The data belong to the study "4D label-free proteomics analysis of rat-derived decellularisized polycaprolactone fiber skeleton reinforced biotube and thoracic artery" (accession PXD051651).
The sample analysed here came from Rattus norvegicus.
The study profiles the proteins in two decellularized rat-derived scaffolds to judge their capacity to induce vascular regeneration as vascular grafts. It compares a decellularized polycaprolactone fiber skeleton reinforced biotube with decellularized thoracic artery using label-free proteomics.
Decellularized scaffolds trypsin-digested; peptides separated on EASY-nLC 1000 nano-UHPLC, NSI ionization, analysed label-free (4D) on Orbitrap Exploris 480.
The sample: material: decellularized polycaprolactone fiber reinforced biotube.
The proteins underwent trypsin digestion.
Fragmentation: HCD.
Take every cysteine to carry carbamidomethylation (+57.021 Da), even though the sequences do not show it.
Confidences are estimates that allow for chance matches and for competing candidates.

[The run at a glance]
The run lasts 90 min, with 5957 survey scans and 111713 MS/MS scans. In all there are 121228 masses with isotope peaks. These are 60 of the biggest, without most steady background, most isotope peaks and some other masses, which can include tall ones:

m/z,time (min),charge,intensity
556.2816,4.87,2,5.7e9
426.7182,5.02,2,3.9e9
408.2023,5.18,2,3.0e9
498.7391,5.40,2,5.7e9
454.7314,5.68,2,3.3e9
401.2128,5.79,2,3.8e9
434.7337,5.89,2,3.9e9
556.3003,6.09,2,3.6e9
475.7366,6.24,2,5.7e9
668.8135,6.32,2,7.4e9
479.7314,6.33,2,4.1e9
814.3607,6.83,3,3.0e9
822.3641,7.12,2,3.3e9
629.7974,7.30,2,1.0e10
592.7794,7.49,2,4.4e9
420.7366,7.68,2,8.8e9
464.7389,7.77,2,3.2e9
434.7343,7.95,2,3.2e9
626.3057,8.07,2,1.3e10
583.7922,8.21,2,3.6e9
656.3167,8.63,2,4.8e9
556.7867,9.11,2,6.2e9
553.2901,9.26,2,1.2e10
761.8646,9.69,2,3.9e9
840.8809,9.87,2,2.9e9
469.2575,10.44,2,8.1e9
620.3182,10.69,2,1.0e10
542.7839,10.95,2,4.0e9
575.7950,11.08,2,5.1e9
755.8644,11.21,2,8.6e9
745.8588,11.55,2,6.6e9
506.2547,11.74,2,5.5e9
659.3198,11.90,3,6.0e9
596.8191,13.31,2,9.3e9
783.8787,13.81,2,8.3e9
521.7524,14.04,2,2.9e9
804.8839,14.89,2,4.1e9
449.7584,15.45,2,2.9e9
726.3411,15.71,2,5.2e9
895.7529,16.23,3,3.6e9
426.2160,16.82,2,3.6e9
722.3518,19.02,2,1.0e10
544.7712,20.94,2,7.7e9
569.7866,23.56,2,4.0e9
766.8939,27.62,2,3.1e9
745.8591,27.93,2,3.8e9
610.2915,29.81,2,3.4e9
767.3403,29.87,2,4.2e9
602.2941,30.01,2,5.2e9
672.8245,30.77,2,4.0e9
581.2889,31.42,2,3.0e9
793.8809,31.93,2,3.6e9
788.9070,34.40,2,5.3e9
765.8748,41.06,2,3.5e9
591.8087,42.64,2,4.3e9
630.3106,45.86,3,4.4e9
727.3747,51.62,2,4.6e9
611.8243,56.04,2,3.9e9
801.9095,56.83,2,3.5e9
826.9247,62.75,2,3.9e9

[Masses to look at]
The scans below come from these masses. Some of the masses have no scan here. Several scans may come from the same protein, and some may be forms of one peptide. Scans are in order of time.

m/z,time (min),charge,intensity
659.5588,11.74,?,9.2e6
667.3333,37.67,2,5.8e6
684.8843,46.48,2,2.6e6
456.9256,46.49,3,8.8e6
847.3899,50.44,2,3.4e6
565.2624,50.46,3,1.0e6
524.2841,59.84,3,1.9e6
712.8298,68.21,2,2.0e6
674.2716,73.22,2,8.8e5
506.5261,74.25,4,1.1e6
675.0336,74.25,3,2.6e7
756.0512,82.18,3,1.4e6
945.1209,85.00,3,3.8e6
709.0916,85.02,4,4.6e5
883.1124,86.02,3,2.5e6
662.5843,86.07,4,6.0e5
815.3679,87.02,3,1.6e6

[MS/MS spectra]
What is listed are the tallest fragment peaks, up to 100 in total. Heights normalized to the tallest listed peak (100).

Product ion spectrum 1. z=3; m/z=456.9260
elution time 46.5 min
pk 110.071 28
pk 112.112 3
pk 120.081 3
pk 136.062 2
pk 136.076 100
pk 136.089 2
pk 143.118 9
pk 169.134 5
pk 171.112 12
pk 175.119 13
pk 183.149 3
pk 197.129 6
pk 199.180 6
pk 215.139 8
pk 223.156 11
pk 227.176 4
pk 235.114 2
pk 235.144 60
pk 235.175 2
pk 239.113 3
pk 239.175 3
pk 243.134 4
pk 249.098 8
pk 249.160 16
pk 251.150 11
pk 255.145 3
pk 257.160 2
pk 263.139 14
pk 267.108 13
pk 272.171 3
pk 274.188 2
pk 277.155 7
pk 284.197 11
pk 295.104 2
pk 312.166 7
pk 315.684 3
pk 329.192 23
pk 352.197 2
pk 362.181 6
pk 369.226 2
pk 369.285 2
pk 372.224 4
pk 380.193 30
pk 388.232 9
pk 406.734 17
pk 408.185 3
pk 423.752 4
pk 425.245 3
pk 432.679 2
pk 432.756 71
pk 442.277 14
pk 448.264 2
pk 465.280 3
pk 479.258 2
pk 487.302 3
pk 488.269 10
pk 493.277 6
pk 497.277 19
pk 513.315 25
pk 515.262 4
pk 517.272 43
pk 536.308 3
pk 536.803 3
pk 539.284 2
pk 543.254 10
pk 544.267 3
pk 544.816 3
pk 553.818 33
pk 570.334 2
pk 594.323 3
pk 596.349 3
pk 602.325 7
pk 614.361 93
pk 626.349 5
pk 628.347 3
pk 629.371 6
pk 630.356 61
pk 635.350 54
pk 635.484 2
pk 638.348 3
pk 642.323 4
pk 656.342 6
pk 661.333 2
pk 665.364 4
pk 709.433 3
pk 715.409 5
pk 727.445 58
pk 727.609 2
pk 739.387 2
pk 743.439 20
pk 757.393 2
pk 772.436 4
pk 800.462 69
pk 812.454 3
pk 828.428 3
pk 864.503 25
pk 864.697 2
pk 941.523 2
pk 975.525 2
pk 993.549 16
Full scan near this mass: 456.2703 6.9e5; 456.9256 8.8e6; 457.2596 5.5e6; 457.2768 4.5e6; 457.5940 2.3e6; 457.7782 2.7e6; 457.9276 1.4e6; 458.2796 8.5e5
What each peak is:
y1 +R	175.12
y2 +P	272.17
y3 +G	329.19
y4 +I	442.28
y5 +A	513.32
y5++	257.16
y6 +T	614.36
y7 +I	727.45
y8 +H	864.50
y8++	432.76
y9 +E	993.55
y9++	497.28
y10++ +L	553.82
y11++ +Y	635.35
b2 +VY	263.14
b5 +LEH	642.32
y2-NH3	255.15
y3-NH3	312.17
y6-H2O	596.35
y7-H2O	709.43
y8-H2O++	423.75
y9-H2O++	488.27
y10-H2O++	544.82
y11-H2O++	626.35
a2	235.14
internal IG-CO	143.12
internal IG	171.11
internal IT-H2O	197.13
internal IT	215.14
internal HI-CO	223.16
internal EH-CO	239.11
internal LE	243.13
internal EH-H2O	249.10
internal YL-CO	249.16
internal HI	251.15
internal EH	267.11
internal YL	277.16
internal HIT	352.20
internal LEH-H2O	362.18
internal LEH	380.19
internal LEHI	493.28
internal YLEH	543.25
immonium H	110.07
immonium Y	136.08
Peptide: VYLEHITAIGPR
Assignment confidence: near certain, 99%
Alternatives: none in contention
Protein: Endoplasmic reticulum metallopeptidase 1 (Ermp1, Q6UPR8)

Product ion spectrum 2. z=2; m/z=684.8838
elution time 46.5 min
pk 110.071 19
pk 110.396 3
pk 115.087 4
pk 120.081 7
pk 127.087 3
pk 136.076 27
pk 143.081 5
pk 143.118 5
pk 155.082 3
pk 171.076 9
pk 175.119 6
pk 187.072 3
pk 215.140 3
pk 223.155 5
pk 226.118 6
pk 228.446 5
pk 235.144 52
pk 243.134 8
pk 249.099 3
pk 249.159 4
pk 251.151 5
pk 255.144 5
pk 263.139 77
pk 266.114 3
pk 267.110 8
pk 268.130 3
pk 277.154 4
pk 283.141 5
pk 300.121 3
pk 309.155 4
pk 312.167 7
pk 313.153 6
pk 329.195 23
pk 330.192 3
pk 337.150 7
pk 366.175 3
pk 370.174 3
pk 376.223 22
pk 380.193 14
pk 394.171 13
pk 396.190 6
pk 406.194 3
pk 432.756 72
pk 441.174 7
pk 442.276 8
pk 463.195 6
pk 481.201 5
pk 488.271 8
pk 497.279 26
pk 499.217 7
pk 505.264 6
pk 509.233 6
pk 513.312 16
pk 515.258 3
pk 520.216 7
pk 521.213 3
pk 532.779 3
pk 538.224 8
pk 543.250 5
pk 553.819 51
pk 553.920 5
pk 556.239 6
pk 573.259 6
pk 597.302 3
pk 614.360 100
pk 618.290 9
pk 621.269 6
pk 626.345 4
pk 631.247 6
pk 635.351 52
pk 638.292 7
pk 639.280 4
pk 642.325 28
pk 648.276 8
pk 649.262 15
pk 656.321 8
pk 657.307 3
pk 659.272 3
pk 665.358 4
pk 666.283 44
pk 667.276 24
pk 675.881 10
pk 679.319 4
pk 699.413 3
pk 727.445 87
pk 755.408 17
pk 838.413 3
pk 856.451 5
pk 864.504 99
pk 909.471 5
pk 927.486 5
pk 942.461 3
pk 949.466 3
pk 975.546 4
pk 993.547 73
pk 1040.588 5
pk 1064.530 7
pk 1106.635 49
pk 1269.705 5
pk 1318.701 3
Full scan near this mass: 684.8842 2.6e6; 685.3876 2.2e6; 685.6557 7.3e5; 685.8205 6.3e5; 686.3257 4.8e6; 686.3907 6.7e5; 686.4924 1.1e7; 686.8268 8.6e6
Same neutral mass as scan 1, in a different charge state and at about the same time. The peaks in common include that scan's y6, y7, y8, y8++, y9, y9++, y10++ and y11++.
What each peak is:
y1 +R	175.12
y3 +GP	329.20
y4 +I	442.28
y5 +A	513.31
y6 +T	614.36
y7 +I	727.45
y8 +H	864.50
y8++	432.76
y9 +E	993.55
y9++	497.28
y10 +L	1106.64
y10++	553.82
y11 +Y	1269.71
y11++	635.35
b2 +VY	263.14
b3 +L	376.22
b4 +E	505.26
b5 +H	642.33
b6 +I	755.41
b7 +T	856.45
b8 +A	927.49
b9 +I	1040.59
y2-NH3	255.14
y3-NH3	312.17
y9-H2O	975.55
y9-H2O++	488.27
y11-H2O++	626.35
a2	235.14
precursor-H2O++	675.88
internal GP-CO	127.09
internal GP	155.08
internal IT	215.14
internal HI-CO	223.16
internal LE	243.13
internal EH-H2O	249.10
internal YL-CO	249.16
internal HI	251.15
internal EH	267.11
internal YL	277.15
internal LEH	380.19
internal YLE	406.19
immonium H	110.07
immonium Y	136.08
Peptide: VYLEHITAIGPR
Assignment confidence: near certain, 99%
Alternatives: none in contention
Protein: Endoplasmic reticulum metallopeptidase 1 (Ermp1, Q6UPR8)

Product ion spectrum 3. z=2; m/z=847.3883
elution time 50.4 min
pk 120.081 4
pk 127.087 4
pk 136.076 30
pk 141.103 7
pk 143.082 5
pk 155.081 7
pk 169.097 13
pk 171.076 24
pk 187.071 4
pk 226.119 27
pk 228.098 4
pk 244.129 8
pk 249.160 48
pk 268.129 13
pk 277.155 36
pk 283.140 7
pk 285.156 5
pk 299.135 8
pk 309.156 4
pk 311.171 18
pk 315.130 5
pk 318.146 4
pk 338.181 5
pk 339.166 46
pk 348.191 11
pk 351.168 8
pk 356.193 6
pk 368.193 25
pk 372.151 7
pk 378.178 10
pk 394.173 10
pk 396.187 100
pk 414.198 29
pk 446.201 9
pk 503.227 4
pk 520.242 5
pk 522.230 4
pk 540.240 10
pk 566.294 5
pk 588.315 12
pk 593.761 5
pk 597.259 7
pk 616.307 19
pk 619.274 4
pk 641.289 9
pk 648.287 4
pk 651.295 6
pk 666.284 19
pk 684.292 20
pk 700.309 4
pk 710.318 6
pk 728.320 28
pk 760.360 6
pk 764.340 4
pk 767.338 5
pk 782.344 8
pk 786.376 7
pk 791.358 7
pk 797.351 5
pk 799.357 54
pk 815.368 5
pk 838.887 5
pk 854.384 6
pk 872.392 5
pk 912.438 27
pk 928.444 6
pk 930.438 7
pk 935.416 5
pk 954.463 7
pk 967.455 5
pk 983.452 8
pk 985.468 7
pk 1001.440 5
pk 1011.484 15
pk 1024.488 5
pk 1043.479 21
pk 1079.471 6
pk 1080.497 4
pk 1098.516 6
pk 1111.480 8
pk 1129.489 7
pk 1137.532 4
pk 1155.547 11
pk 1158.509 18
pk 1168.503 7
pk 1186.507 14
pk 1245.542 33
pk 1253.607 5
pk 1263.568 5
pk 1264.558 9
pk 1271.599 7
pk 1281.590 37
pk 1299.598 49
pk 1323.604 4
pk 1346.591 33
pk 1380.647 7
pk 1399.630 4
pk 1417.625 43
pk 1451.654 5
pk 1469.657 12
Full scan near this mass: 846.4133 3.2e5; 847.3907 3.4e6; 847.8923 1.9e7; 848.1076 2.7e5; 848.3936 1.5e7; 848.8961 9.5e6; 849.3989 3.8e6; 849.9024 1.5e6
What each peak is:
y2 +YR	338.18
y5 +SSE	641.29
y6 +S	728.32
y7 +A	799.36
y8 +L	912.44
y9 +M	1043.48
y10 +D	1158.51
y11 +S	1245.54
y12 +T	1346.59
y13 +A	1417.63
b2 +YL	277.16
b3 +A	348.19
b6 +TSD	651.30
b7 +M	782.34
y13-H2O++	700.31
a2	249.16
immonium Y	136.08
Peptide: YLATSDMLASSSEYR
Assignment confidence: near certain, 99%
Alternatives: none in contention
Protein: Endoplasmic reticulum metallopeptidase 1 (Ermp1, Q6UPR8)

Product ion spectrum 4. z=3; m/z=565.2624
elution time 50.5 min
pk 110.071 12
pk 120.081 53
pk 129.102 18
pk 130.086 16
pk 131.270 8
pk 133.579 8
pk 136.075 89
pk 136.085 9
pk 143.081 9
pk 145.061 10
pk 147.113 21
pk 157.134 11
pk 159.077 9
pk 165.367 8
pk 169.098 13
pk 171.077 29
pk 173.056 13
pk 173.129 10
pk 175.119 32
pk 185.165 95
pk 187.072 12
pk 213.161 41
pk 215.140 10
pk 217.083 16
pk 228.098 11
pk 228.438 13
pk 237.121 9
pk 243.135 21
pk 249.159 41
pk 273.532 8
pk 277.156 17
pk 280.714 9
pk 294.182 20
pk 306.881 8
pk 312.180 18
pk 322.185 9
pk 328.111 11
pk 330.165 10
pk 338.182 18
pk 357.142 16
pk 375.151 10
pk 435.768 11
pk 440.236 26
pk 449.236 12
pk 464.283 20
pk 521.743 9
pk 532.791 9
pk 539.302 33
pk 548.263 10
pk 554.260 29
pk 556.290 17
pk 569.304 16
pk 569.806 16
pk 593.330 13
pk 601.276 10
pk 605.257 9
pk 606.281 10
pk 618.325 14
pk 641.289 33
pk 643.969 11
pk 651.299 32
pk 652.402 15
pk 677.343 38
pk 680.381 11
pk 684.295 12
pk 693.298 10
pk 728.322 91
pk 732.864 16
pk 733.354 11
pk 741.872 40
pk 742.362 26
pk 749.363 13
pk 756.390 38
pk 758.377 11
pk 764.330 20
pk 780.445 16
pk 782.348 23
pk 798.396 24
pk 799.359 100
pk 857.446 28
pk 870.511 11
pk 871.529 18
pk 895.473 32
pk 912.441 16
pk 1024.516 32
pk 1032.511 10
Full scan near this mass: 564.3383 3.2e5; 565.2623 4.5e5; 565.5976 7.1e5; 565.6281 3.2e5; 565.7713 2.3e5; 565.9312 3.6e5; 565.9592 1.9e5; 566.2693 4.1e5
Same neutral mass as scan 3, in a different charge state and at about the same time. Recurring here: that scan's b2, b6, b7, y2, y5, y6, y7 and y8.
What each peak is:
y1 +R	175.12
y2 +Y	338.18
y4 +SE	554.26
y5 +S	641.29
y6 +S	728.32
y7 +A	799.36
y8 +L	912.44
b2 +YL	277.16
b4 +AT	449.24
b6 +SD	651.30
b7 +M	782.35
b7-H2O	764.33
a2	249.16
internal ATSD	375.15
immonium Y	136.08
Peptide: YLATSDMLASSSEYR
Assignment confidence: near certain, 99%
Alternatives: none in contention
Protein: Endoplasmic reticulum metallopeptidase 1 (Ermp1, Q6UPR8)

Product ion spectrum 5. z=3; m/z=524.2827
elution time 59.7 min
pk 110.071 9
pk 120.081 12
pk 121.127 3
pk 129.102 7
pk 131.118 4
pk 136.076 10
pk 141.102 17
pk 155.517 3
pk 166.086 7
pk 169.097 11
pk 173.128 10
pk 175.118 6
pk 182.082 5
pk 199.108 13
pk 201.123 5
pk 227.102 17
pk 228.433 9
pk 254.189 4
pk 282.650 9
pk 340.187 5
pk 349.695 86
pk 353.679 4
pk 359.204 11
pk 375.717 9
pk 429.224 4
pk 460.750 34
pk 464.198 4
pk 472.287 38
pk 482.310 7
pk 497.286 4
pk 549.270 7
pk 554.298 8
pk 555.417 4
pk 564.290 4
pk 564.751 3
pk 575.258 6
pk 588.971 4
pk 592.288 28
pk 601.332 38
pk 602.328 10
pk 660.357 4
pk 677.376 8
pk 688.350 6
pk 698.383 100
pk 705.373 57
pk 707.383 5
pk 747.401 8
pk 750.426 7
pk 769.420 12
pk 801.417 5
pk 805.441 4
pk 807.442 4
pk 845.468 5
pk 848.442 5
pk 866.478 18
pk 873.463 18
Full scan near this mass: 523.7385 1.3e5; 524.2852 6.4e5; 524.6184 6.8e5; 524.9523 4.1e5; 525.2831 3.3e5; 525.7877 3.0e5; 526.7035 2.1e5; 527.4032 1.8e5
What each peak is:
y1 +R	175.12
y3 +SP	359.20
y4 +I	472.29
y5 +E	601.33
y6 +P	698.38
y6++	349.70
y7 +A	769.42
y8 +P	866.48
b3 +KNW	429.22
b4 +Y	592.29
b5 +L	705.37
b7 +PA	873.46
b4-NH3	575.26
b5-NH3	688.35
a4	564.29
a5	677.38
a7	845.47
internal PA-CO	141.10
internal PA	169.10
internal IS-CO	173.13
internal PE-CO	199.11
internal IS	201.12
internal PE	227.10
internal PEI	340.19
immonium Y	136.08
Peptide: KNWYLPAPEISPR
Assignment confidence: near certain, 99%
Alternatives: none in contention
Protein: Endoplasmic reticulum metallopeptidase 1 (Ermp1, Q6UPR8)

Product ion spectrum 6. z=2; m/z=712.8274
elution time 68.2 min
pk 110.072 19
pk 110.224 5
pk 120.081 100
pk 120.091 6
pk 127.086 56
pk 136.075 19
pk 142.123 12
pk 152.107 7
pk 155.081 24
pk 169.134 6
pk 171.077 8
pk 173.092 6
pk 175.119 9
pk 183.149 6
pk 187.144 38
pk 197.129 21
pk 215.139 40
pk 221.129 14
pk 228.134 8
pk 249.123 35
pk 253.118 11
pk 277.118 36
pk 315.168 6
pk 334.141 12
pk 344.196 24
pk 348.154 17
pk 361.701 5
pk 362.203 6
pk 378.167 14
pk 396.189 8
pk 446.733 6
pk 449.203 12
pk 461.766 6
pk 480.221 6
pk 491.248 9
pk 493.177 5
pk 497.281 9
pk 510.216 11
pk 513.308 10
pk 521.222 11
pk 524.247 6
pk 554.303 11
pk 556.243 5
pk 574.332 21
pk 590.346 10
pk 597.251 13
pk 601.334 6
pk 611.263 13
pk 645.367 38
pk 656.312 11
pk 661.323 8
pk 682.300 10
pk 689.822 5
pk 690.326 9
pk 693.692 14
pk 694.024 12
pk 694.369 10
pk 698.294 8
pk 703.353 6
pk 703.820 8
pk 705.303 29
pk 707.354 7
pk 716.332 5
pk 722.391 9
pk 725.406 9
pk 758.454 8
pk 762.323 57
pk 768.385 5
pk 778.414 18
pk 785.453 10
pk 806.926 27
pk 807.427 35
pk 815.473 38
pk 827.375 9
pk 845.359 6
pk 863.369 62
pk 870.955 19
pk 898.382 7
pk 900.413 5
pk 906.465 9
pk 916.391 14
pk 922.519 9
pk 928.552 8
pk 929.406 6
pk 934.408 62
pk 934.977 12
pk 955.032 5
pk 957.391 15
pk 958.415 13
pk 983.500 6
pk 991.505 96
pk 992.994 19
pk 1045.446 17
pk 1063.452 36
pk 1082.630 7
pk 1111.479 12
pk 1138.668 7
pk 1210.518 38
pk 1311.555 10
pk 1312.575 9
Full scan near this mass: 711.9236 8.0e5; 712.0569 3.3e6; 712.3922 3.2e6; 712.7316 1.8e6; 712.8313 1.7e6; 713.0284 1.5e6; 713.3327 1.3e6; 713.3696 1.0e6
What each peak is:
y2 +SF	253.12
y4 +HM	521.22
y6 +PS	705.30
y7 +G	762.32
y8 +T	863.37
y9 +A	934.41
y10 +E	1063.45
y11 +F	1210.52
y12 +T	1311.56
b2 +LT	215.14
b3 +F	362.20
b4 +E	491.25
y8-H2O	845.36
y9-H2O	916.39
y10-H2O	1045.45
b2-H2O	197.13
b3-H2O	344.20
a2	187.14
precursor-H2O++	703.82
internal FEA	348.15
internal TFE	378.17
internal TFEA	449.20
immonium H	110.07
immonium F	120.08
Peptide: LTFEATGPSHMSF
Assignment confidence: near certain, 99%
Alternatives: none in contention
Protein: Endoplasmic reticulum metallopeptidase 1 (Ermp1, Q6UPR8)

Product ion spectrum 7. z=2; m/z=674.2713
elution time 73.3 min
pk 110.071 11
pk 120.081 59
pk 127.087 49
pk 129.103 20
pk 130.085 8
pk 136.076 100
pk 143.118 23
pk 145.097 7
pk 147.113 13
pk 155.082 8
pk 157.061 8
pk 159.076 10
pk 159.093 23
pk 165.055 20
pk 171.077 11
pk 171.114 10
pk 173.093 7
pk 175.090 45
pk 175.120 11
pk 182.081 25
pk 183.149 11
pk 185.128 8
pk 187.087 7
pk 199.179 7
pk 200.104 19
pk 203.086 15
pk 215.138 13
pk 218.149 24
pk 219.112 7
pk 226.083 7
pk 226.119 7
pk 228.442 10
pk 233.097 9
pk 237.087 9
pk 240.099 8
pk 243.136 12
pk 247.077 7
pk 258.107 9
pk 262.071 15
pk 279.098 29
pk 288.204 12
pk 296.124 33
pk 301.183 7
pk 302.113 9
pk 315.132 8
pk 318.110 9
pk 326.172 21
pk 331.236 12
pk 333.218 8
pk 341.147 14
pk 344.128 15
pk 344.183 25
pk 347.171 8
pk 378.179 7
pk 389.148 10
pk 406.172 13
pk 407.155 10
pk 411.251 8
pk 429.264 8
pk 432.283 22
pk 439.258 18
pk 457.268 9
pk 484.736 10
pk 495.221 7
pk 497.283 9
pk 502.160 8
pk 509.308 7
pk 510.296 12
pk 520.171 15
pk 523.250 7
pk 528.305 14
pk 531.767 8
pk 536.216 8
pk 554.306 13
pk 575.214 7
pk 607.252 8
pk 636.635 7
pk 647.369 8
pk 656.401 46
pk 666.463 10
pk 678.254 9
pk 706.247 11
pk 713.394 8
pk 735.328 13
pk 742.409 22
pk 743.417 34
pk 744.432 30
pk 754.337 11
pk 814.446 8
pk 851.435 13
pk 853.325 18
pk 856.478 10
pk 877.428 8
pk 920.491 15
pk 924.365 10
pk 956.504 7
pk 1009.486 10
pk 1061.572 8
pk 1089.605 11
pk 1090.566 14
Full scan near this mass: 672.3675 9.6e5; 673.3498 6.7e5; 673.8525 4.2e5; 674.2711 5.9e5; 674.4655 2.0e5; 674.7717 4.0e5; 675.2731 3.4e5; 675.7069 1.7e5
What each peak is:
y1 +Y	182.08
y2 +N	296.12
y4 +AQ	495.22
b2 +AM	203.09
b3 +D	318.11
b5 +SD	520.17
b6 +W	706.25
b7 +F	853.33
b8 +A	924.37
y2-NH3	279.10
y3-H2O	406.17
y3-NH3	407.16
b5-H2O	502.16
a2	175.09
a6	678.25
internal FAQ	347.17
internal SDW	389.15
internal SDWF	536.22
immonium F	120.08
immonium Y	136.08
immonium W	159.09
Peptide: AMDSDWFAQNY
Assignment confidence: near certain, 99%
Alternatives: none in contention
Protein: Trifunctional enzyme subunit beta, mitochondrial (Hadhb, Q60587)

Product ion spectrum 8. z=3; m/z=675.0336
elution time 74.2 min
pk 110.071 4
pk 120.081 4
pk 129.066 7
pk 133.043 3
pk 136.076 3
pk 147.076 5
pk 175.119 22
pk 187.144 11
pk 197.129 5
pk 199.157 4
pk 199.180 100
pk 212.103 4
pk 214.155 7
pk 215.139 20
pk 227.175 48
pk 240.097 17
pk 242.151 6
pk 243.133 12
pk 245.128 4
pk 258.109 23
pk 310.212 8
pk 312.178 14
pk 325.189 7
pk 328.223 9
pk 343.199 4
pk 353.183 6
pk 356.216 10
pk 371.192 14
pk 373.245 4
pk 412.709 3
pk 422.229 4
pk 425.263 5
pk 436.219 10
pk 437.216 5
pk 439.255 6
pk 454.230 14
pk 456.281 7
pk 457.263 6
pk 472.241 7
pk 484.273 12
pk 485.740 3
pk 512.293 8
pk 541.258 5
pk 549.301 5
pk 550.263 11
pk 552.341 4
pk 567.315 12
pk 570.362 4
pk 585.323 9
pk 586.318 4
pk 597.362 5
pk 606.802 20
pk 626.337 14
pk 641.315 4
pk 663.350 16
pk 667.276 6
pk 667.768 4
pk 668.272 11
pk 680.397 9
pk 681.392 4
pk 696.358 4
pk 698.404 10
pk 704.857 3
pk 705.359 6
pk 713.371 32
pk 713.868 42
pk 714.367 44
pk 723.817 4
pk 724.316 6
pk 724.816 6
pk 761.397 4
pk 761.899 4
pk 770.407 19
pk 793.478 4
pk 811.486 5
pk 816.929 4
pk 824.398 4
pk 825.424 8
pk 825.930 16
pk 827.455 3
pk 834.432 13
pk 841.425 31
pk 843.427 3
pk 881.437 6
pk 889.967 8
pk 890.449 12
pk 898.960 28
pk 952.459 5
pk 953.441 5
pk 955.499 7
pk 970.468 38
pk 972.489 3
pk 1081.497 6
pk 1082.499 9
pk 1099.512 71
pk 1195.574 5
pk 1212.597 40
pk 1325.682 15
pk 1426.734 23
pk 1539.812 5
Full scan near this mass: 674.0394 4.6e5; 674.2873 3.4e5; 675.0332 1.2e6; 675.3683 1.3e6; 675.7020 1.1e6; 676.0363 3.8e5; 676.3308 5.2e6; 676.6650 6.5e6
What each peak is:
y1 +R	175.12
y2 +H	312.18
y3 +L	425.26
y4 +S	512.29
y5 +N	626.34
y6 +S	713.37
y7 +Q	841.43
y8 +E	970.47
y8++	485.74
y9 +E	1099.51
y9++	550.26
y10 +I	1212.60
y10++	606.80
y11 +L	1325.68
y11++	663.35
y12 +T	1426.73
y12++	713.87
y13 +I	1539.81
y13++	770.41
y14++ +Q	834.43
y15++ +E	898.96
y16++ +L	955.50
b2 +LL	227.18
b3 +E	356.22
b4 +Q	484.27
b5 +I	597.36
b6 +T	698.40
b7 +L	811.49
y7-NH3	824.40
y7-NH3++	412.71
y8-H2O	952.46
y8-NH3	953.44
y9-H2O	1081.50
y9-NH3	1082.50
y9-H2O++	541.26
y10-NH3	1195.57
y12-H2O++	704.86
y12-NH3++	705.36
y13-H2O++	761.40
y13-NH3++	761.90
y14-H2O++	825.42
y14-NH3++	825.93
y15-H2O++	889.97
y15-NH3++	890.45
b6-H2O	680.40
b6-NH3	681.39
b7-H2O	793.48
a2	199.18
a3	328.22
a4	456.28
internal IT-CO	187.14
internal IT-H2O	197.13
internal QI-CO	214.16
internal IT	215.14
internal EQ-H2O	240.10
internal QI	242.15
internal LE	243.13
internal EQ	258.11
internal QIT-H2O	325.19
internal QIT	343.20
internal LEQ-H2O	353.18
internal LEQ	371.19
internal TLIE	457.26
internal EQIT	472.24
immonium H	110.07
y12++ isotope	714.37
Peptide: LLEQITLIEEQSNSLHR
Assignment confidence: near certain, 99%
Alternatives: none in contention
Protein: Endoplasmic reticulum metallopeptidase 1 (Ermp1, Q6UPR8)

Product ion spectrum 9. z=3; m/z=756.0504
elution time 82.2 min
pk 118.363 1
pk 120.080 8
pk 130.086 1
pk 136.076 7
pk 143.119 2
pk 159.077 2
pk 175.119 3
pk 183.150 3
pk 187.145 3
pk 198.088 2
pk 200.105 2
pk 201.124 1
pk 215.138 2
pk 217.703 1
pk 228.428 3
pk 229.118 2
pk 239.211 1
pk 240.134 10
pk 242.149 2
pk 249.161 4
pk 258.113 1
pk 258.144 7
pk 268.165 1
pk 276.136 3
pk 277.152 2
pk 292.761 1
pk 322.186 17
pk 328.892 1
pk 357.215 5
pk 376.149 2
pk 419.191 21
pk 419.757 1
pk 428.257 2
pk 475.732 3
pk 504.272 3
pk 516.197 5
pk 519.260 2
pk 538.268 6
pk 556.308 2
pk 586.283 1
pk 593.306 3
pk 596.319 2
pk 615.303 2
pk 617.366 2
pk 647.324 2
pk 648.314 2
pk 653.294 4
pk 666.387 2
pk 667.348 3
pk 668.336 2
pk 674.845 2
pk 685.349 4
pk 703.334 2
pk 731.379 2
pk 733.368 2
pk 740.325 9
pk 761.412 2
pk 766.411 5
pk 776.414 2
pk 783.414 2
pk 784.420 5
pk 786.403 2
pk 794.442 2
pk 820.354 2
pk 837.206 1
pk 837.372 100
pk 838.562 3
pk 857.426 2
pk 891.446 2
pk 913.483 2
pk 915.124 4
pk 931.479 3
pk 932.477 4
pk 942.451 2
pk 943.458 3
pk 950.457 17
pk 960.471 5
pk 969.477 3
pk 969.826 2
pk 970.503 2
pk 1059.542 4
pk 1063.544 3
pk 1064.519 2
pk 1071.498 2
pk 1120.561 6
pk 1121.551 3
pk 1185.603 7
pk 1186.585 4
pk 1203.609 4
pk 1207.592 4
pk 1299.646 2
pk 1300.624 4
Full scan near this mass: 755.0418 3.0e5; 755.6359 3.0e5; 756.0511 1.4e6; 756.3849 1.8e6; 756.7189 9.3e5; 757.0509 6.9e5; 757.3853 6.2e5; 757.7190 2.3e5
What each peak is:
y1 +R	175.12
y2 +F	322.19
y4 +TD	538.27
y5 +D	653.29
y6 +S	740.33
y7 +P	837.37
y7++	419.19
y8 +I	950.46
y8++	475.73
y9 +I	1063.54
y10 +G	1120.56
y11 +S	1207.59
y12++ +Q	668.34
b2 +AS	159.08
b3 +V	258.14
b4 +V	357.22
b5 +A	428.26
b6 +Q	556.31
b7 +E	685.35
b8 +V	784.42
b9 +F	931.48
b10 +Q	1059.54
b12 +SG	1203.61
y7-NH3	820.35
b3-H2O	240.13
b7-H2O	667.35
b8-H2O	766.41
b9-H2O	913.48
b12-H2O	1185.60
b12-NH3	1186.59
b13-NH3	1299.65
internal EV-CO	201.12
internal EV	229.12
internal FQ	276.14
internal PSDTD	516.20
immonium F	120.08
Peptide: ASVVAQEVFQSGIIPSDTDFR
Assignment confidence: near certain, 99%
Alternatives: none in contention
Protein: Endoplasmic reticulum metallopeptidase 1 (Ermp1, Q6UPR8)

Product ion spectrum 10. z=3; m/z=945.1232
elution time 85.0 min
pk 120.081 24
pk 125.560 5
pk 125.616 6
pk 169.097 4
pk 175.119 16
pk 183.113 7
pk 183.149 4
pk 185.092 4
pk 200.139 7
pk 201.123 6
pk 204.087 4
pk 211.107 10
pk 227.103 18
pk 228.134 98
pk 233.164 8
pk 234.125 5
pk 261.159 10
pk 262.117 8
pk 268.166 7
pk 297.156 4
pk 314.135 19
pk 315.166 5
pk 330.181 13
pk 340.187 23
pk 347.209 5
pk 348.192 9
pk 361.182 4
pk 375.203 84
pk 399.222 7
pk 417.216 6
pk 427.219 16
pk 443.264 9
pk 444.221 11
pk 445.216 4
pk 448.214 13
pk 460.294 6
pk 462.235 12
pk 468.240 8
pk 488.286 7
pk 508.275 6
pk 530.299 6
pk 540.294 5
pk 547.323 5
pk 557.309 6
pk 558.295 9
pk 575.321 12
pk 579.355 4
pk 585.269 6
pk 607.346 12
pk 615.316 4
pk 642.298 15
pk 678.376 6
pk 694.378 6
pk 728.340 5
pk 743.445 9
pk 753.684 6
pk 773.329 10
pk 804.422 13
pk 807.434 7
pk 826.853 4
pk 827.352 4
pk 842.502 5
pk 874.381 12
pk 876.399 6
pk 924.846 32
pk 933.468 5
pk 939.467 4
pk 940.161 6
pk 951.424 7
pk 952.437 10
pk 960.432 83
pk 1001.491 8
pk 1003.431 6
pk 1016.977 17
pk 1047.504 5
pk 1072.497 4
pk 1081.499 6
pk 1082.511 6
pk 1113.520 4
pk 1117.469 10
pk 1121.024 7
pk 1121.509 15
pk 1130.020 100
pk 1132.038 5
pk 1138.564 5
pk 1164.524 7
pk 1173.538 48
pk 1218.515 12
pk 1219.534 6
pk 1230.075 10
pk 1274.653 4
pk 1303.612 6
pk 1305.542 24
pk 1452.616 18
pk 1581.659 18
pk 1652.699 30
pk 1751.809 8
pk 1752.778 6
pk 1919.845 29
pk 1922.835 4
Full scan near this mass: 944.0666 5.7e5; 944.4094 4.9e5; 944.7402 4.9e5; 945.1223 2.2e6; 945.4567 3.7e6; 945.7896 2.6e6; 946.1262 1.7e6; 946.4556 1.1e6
What each peak is:
y1 +R	175.12
y3 +AD	361.18
y4 +S	448.21
y5 +H	585.27
y6 +G	642.30
y7 +M	773.33
y8 +T	874.38
y9 +E	1003.43
y10 +N	1117.47
y11 +T	1218.52
y12 +S	1305.54
y13 +F	1452.62
y14 +E	1581.66
y15 +A	1652.70
y15++	826.85
y18 +PAV	1919.85
y18++	960.43
y19++ +L	1016.98
y20++ +E	1081.50
y21++ +P	1130.02
y22++ +S	1173.54
y23++ +L	1230.08
y24++ +F	1303.61
b2 +LN	228.13
b3 +F	375.20
b4 +L	488.29
b5 +S	575.32
y18-H2O++	951.42
y20-H2O++	1072.50
y21-H2O++	1121.02
y21-NH3++	1121.51
y22-H2O++	1164.52
b2-NH3	211.11
b5-H2O	557.31
b5-NH3	558.30
a2	200.14
a3	347.21
a4	460.29
a5	547.32
internal PA	169.10
internal LS-H2O	183.11
internal SP	185.09
internal LS	201.12
internal PE	227.10
internal FL-CO	233.16
internal NF-CO	234.13
internal FL	261.16
internal NF	262.12
internal PAV	268.17
internal SPE	314.14
internal FLS-H2O	330.18
internal PEL	340.19
internal FLS	348.19
internal LSPE	427.22
internal NFLS	462.24
internal PELPA	508.28
internal PELPAV	607.35
internal PAVAEF	615.32
immonium F	120.08
y15++ isotope	827.35
Peptide: LNFLSPELPAVAEFSTNETMGHSADR
Assignment confidence: near certain, 99%
Alternatives: none in contention
Protein: Trifunctional enzyme subunit beta, mitochondrial (Hadhb, Q60587)

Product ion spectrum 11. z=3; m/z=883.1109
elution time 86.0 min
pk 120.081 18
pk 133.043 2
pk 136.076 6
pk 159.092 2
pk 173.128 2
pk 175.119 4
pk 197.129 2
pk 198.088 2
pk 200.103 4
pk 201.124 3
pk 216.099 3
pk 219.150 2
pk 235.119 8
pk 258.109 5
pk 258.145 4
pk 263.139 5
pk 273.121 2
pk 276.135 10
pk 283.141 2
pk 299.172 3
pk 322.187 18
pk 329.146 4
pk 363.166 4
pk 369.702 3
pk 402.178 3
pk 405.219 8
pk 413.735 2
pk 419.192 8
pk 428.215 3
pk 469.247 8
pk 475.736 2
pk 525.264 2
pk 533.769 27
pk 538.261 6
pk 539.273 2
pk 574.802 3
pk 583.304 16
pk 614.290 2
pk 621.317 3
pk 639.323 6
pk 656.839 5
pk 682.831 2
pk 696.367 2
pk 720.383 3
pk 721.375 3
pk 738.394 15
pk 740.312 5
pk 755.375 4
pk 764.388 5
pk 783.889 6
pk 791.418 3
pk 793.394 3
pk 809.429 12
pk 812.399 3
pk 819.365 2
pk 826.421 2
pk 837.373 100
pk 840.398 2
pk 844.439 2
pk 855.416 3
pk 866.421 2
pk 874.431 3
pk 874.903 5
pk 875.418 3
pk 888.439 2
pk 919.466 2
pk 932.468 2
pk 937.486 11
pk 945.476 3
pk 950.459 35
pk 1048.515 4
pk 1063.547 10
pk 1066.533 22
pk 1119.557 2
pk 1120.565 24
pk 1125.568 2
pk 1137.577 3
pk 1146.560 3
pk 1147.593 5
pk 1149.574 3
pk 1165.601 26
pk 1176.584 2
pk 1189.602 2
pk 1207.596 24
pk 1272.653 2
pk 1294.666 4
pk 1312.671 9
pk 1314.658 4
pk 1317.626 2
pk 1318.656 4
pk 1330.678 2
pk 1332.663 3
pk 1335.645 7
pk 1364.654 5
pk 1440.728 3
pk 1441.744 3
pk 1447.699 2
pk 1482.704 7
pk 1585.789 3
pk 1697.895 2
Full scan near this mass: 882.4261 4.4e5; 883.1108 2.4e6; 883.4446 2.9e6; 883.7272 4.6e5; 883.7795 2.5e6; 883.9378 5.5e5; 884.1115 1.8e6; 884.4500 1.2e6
Compared with scan 9, the neutral mass is about 381.18 Da heavier. Shared peaks include that scan's y4, y7, y7++, y8, y8++, y9, y10 and y11. Shifted by that mass: that scan's b3 to 639.32 (b6 here), b4 to 738.39 (b7 here), b5 to 809.43 (b8 here), b6 to 937.49 (b9 here), b7 to 1066.53 (b10 here).
What each peak is:
y1 +R	175.12
y2 +F	322.19
y4 +TD	538.26
y7 +PSD	837.37
y7++	419.19
y8 +I	950.46
y8++	475.74
y9 +I	1063.55
y10 +G	1120.57
y11 +S	1207.60
y12 +Q	1335.65
b2 +HP	235.12
b6	639.32
b7 +V	738.39
b7++	369.70
b8 +A	809.43
b8++	405.22
b9 +Q	937.49
b9++	469.25
b10 +E	1066.53
b10++	533.77
b11 +V	1165.60
b11++	583.30
b12 +F	1312.67
b12++	656.84
b13 +Q	1440.73
b14++ +S	764.39
y7-H2O	819.37
b6-H2O	621.32
b7-H2O	720.38
b8-H2O	791.42
b10-H2O	1048.52
b11-H2O	1147.59
b12-H2O	1294.67
b14-H2O++	755.38
b15-H2O++	783.89
internal QS-H2O	198.09
internal AQ	200.10
internal QS	216.10
internal QE	258.11
internal ASV	258.15
internal QSG	273.12
internal FQ	276.14
internal VAQ	299.17
internal AQE	329.15
internal FQS	363.17
internal VAQE	428.22
immonium F	120.08
Peptide: HPFASVVAQEVFQSGIIPSDTDFR
Assignment confidence: near certain, 99%
Alternatives: none in contention
Protein: Endoplasmic reticulum metallopeptidase 1 (Ermp1, Q6UPR8)

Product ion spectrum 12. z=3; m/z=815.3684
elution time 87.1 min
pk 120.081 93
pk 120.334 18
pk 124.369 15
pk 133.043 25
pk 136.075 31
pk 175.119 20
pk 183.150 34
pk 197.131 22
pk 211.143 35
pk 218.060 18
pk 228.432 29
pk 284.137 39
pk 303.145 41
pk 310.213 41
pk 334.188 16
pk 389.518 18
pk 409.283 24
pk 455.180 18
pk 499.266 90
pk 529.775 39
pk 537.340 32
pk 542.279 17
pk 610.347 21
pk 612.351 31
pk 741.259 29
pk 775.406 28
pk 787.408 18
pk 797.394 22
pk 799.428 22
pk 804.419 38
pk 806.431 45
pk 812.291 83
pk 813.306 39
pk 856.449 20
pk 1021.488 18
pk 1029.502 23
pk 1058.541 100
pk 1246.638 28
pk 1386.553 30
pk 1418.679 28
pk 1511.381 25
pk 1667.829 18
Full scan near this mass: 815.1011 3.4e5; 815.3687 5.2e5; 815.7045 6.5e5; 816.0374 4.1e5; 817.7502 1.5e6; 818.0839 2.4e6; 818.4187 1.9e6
What each peak is:
y2 +HF	303.15
y4 +PV	499.27
y5 +L	612.35
y6 +Y	775.41
y8 +PW	1058.54
y8++	529.78
b6	741.26
b7 +A	812.29
b8++ +P	455.18
b12	1386.55
internal PL-CO	183.15
internal PL	211.14
internal CG	218.06
internal PW	284.14
internal LPV	310.21
internal PVH	334.19
immonium F	120.08
immonium C(cam)	133.04
immonium Y	136.08
Peptide: AHCEENAPLCGFPWYLPVHF
Assignment confidence: very likely, 90%
Alternatives: none in contention
Protein: Endoplasmic reticulum metallopeptidase 1 (Ermp1, Q6UPR8)

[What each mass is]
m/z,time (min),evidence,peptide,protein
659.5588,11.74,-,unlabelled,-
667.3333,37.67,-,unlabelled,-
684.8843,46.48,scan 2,VYLEHITAIGPR,Ermp1
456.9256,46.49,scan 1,VYLEHITAIGPR,Ermp1
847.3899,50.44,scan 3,YLATSDMLASSSEYR,Ermp1
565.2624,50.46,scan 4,YLATSDMLASSSEYR,Ermp1
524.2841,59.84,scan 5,KNWYLPAPEISPR,Ermp1
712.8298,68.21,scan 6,LTFEATGPSHMSF,Ermp1
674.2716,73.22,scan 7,AMDSDWFAQNY,Hadhb
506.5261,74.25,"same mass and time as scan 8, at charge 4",LLEQITLIEEQSNSLHR,Ermp1
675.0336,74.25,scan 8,LLEQITLIEEQSNSLHR,Ermp1
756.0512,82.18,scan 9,ASVVAQEVFQSGIIPSDTDFR,Ermp1
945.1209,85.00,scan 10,LNFLSPELPAVAEFSTNETMGHSADR,Hadhb
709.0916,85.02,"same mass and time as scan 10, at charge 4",LNFLSPELPAVAEFSTNETMGHSADR,Hadhb
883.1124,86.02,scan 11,HPFASVVAQEVFQSGIIPSDTDFR,Ermp1
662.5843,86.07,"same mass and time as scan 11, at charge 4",HPFASVVAQEVFQSGIIPSDTDFR,Ermp1
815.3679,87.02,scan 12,AHCEENAPLCGFPWYLPVHF,Ermp1

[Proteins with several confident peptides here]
- Scans 1, 2, 3, 4, 5, 6, 8, 9, 11 and 12: 8 peptides of Endoplasmic reticulum metallopeptidase 1 (Ermp1, Q6UPR8). These scans cover residues 108-119, 134-150, 302-325, 375-389, 729-748, 752-764 and 784-796 of its 898 residues.
- Scans 7 and 10: 2 peptides of Trifunctional enzyme subunit beta, mitochondrial (Hadhb, Q60587). These scans cover residues 205-230 and 393-403 of its 475 residues.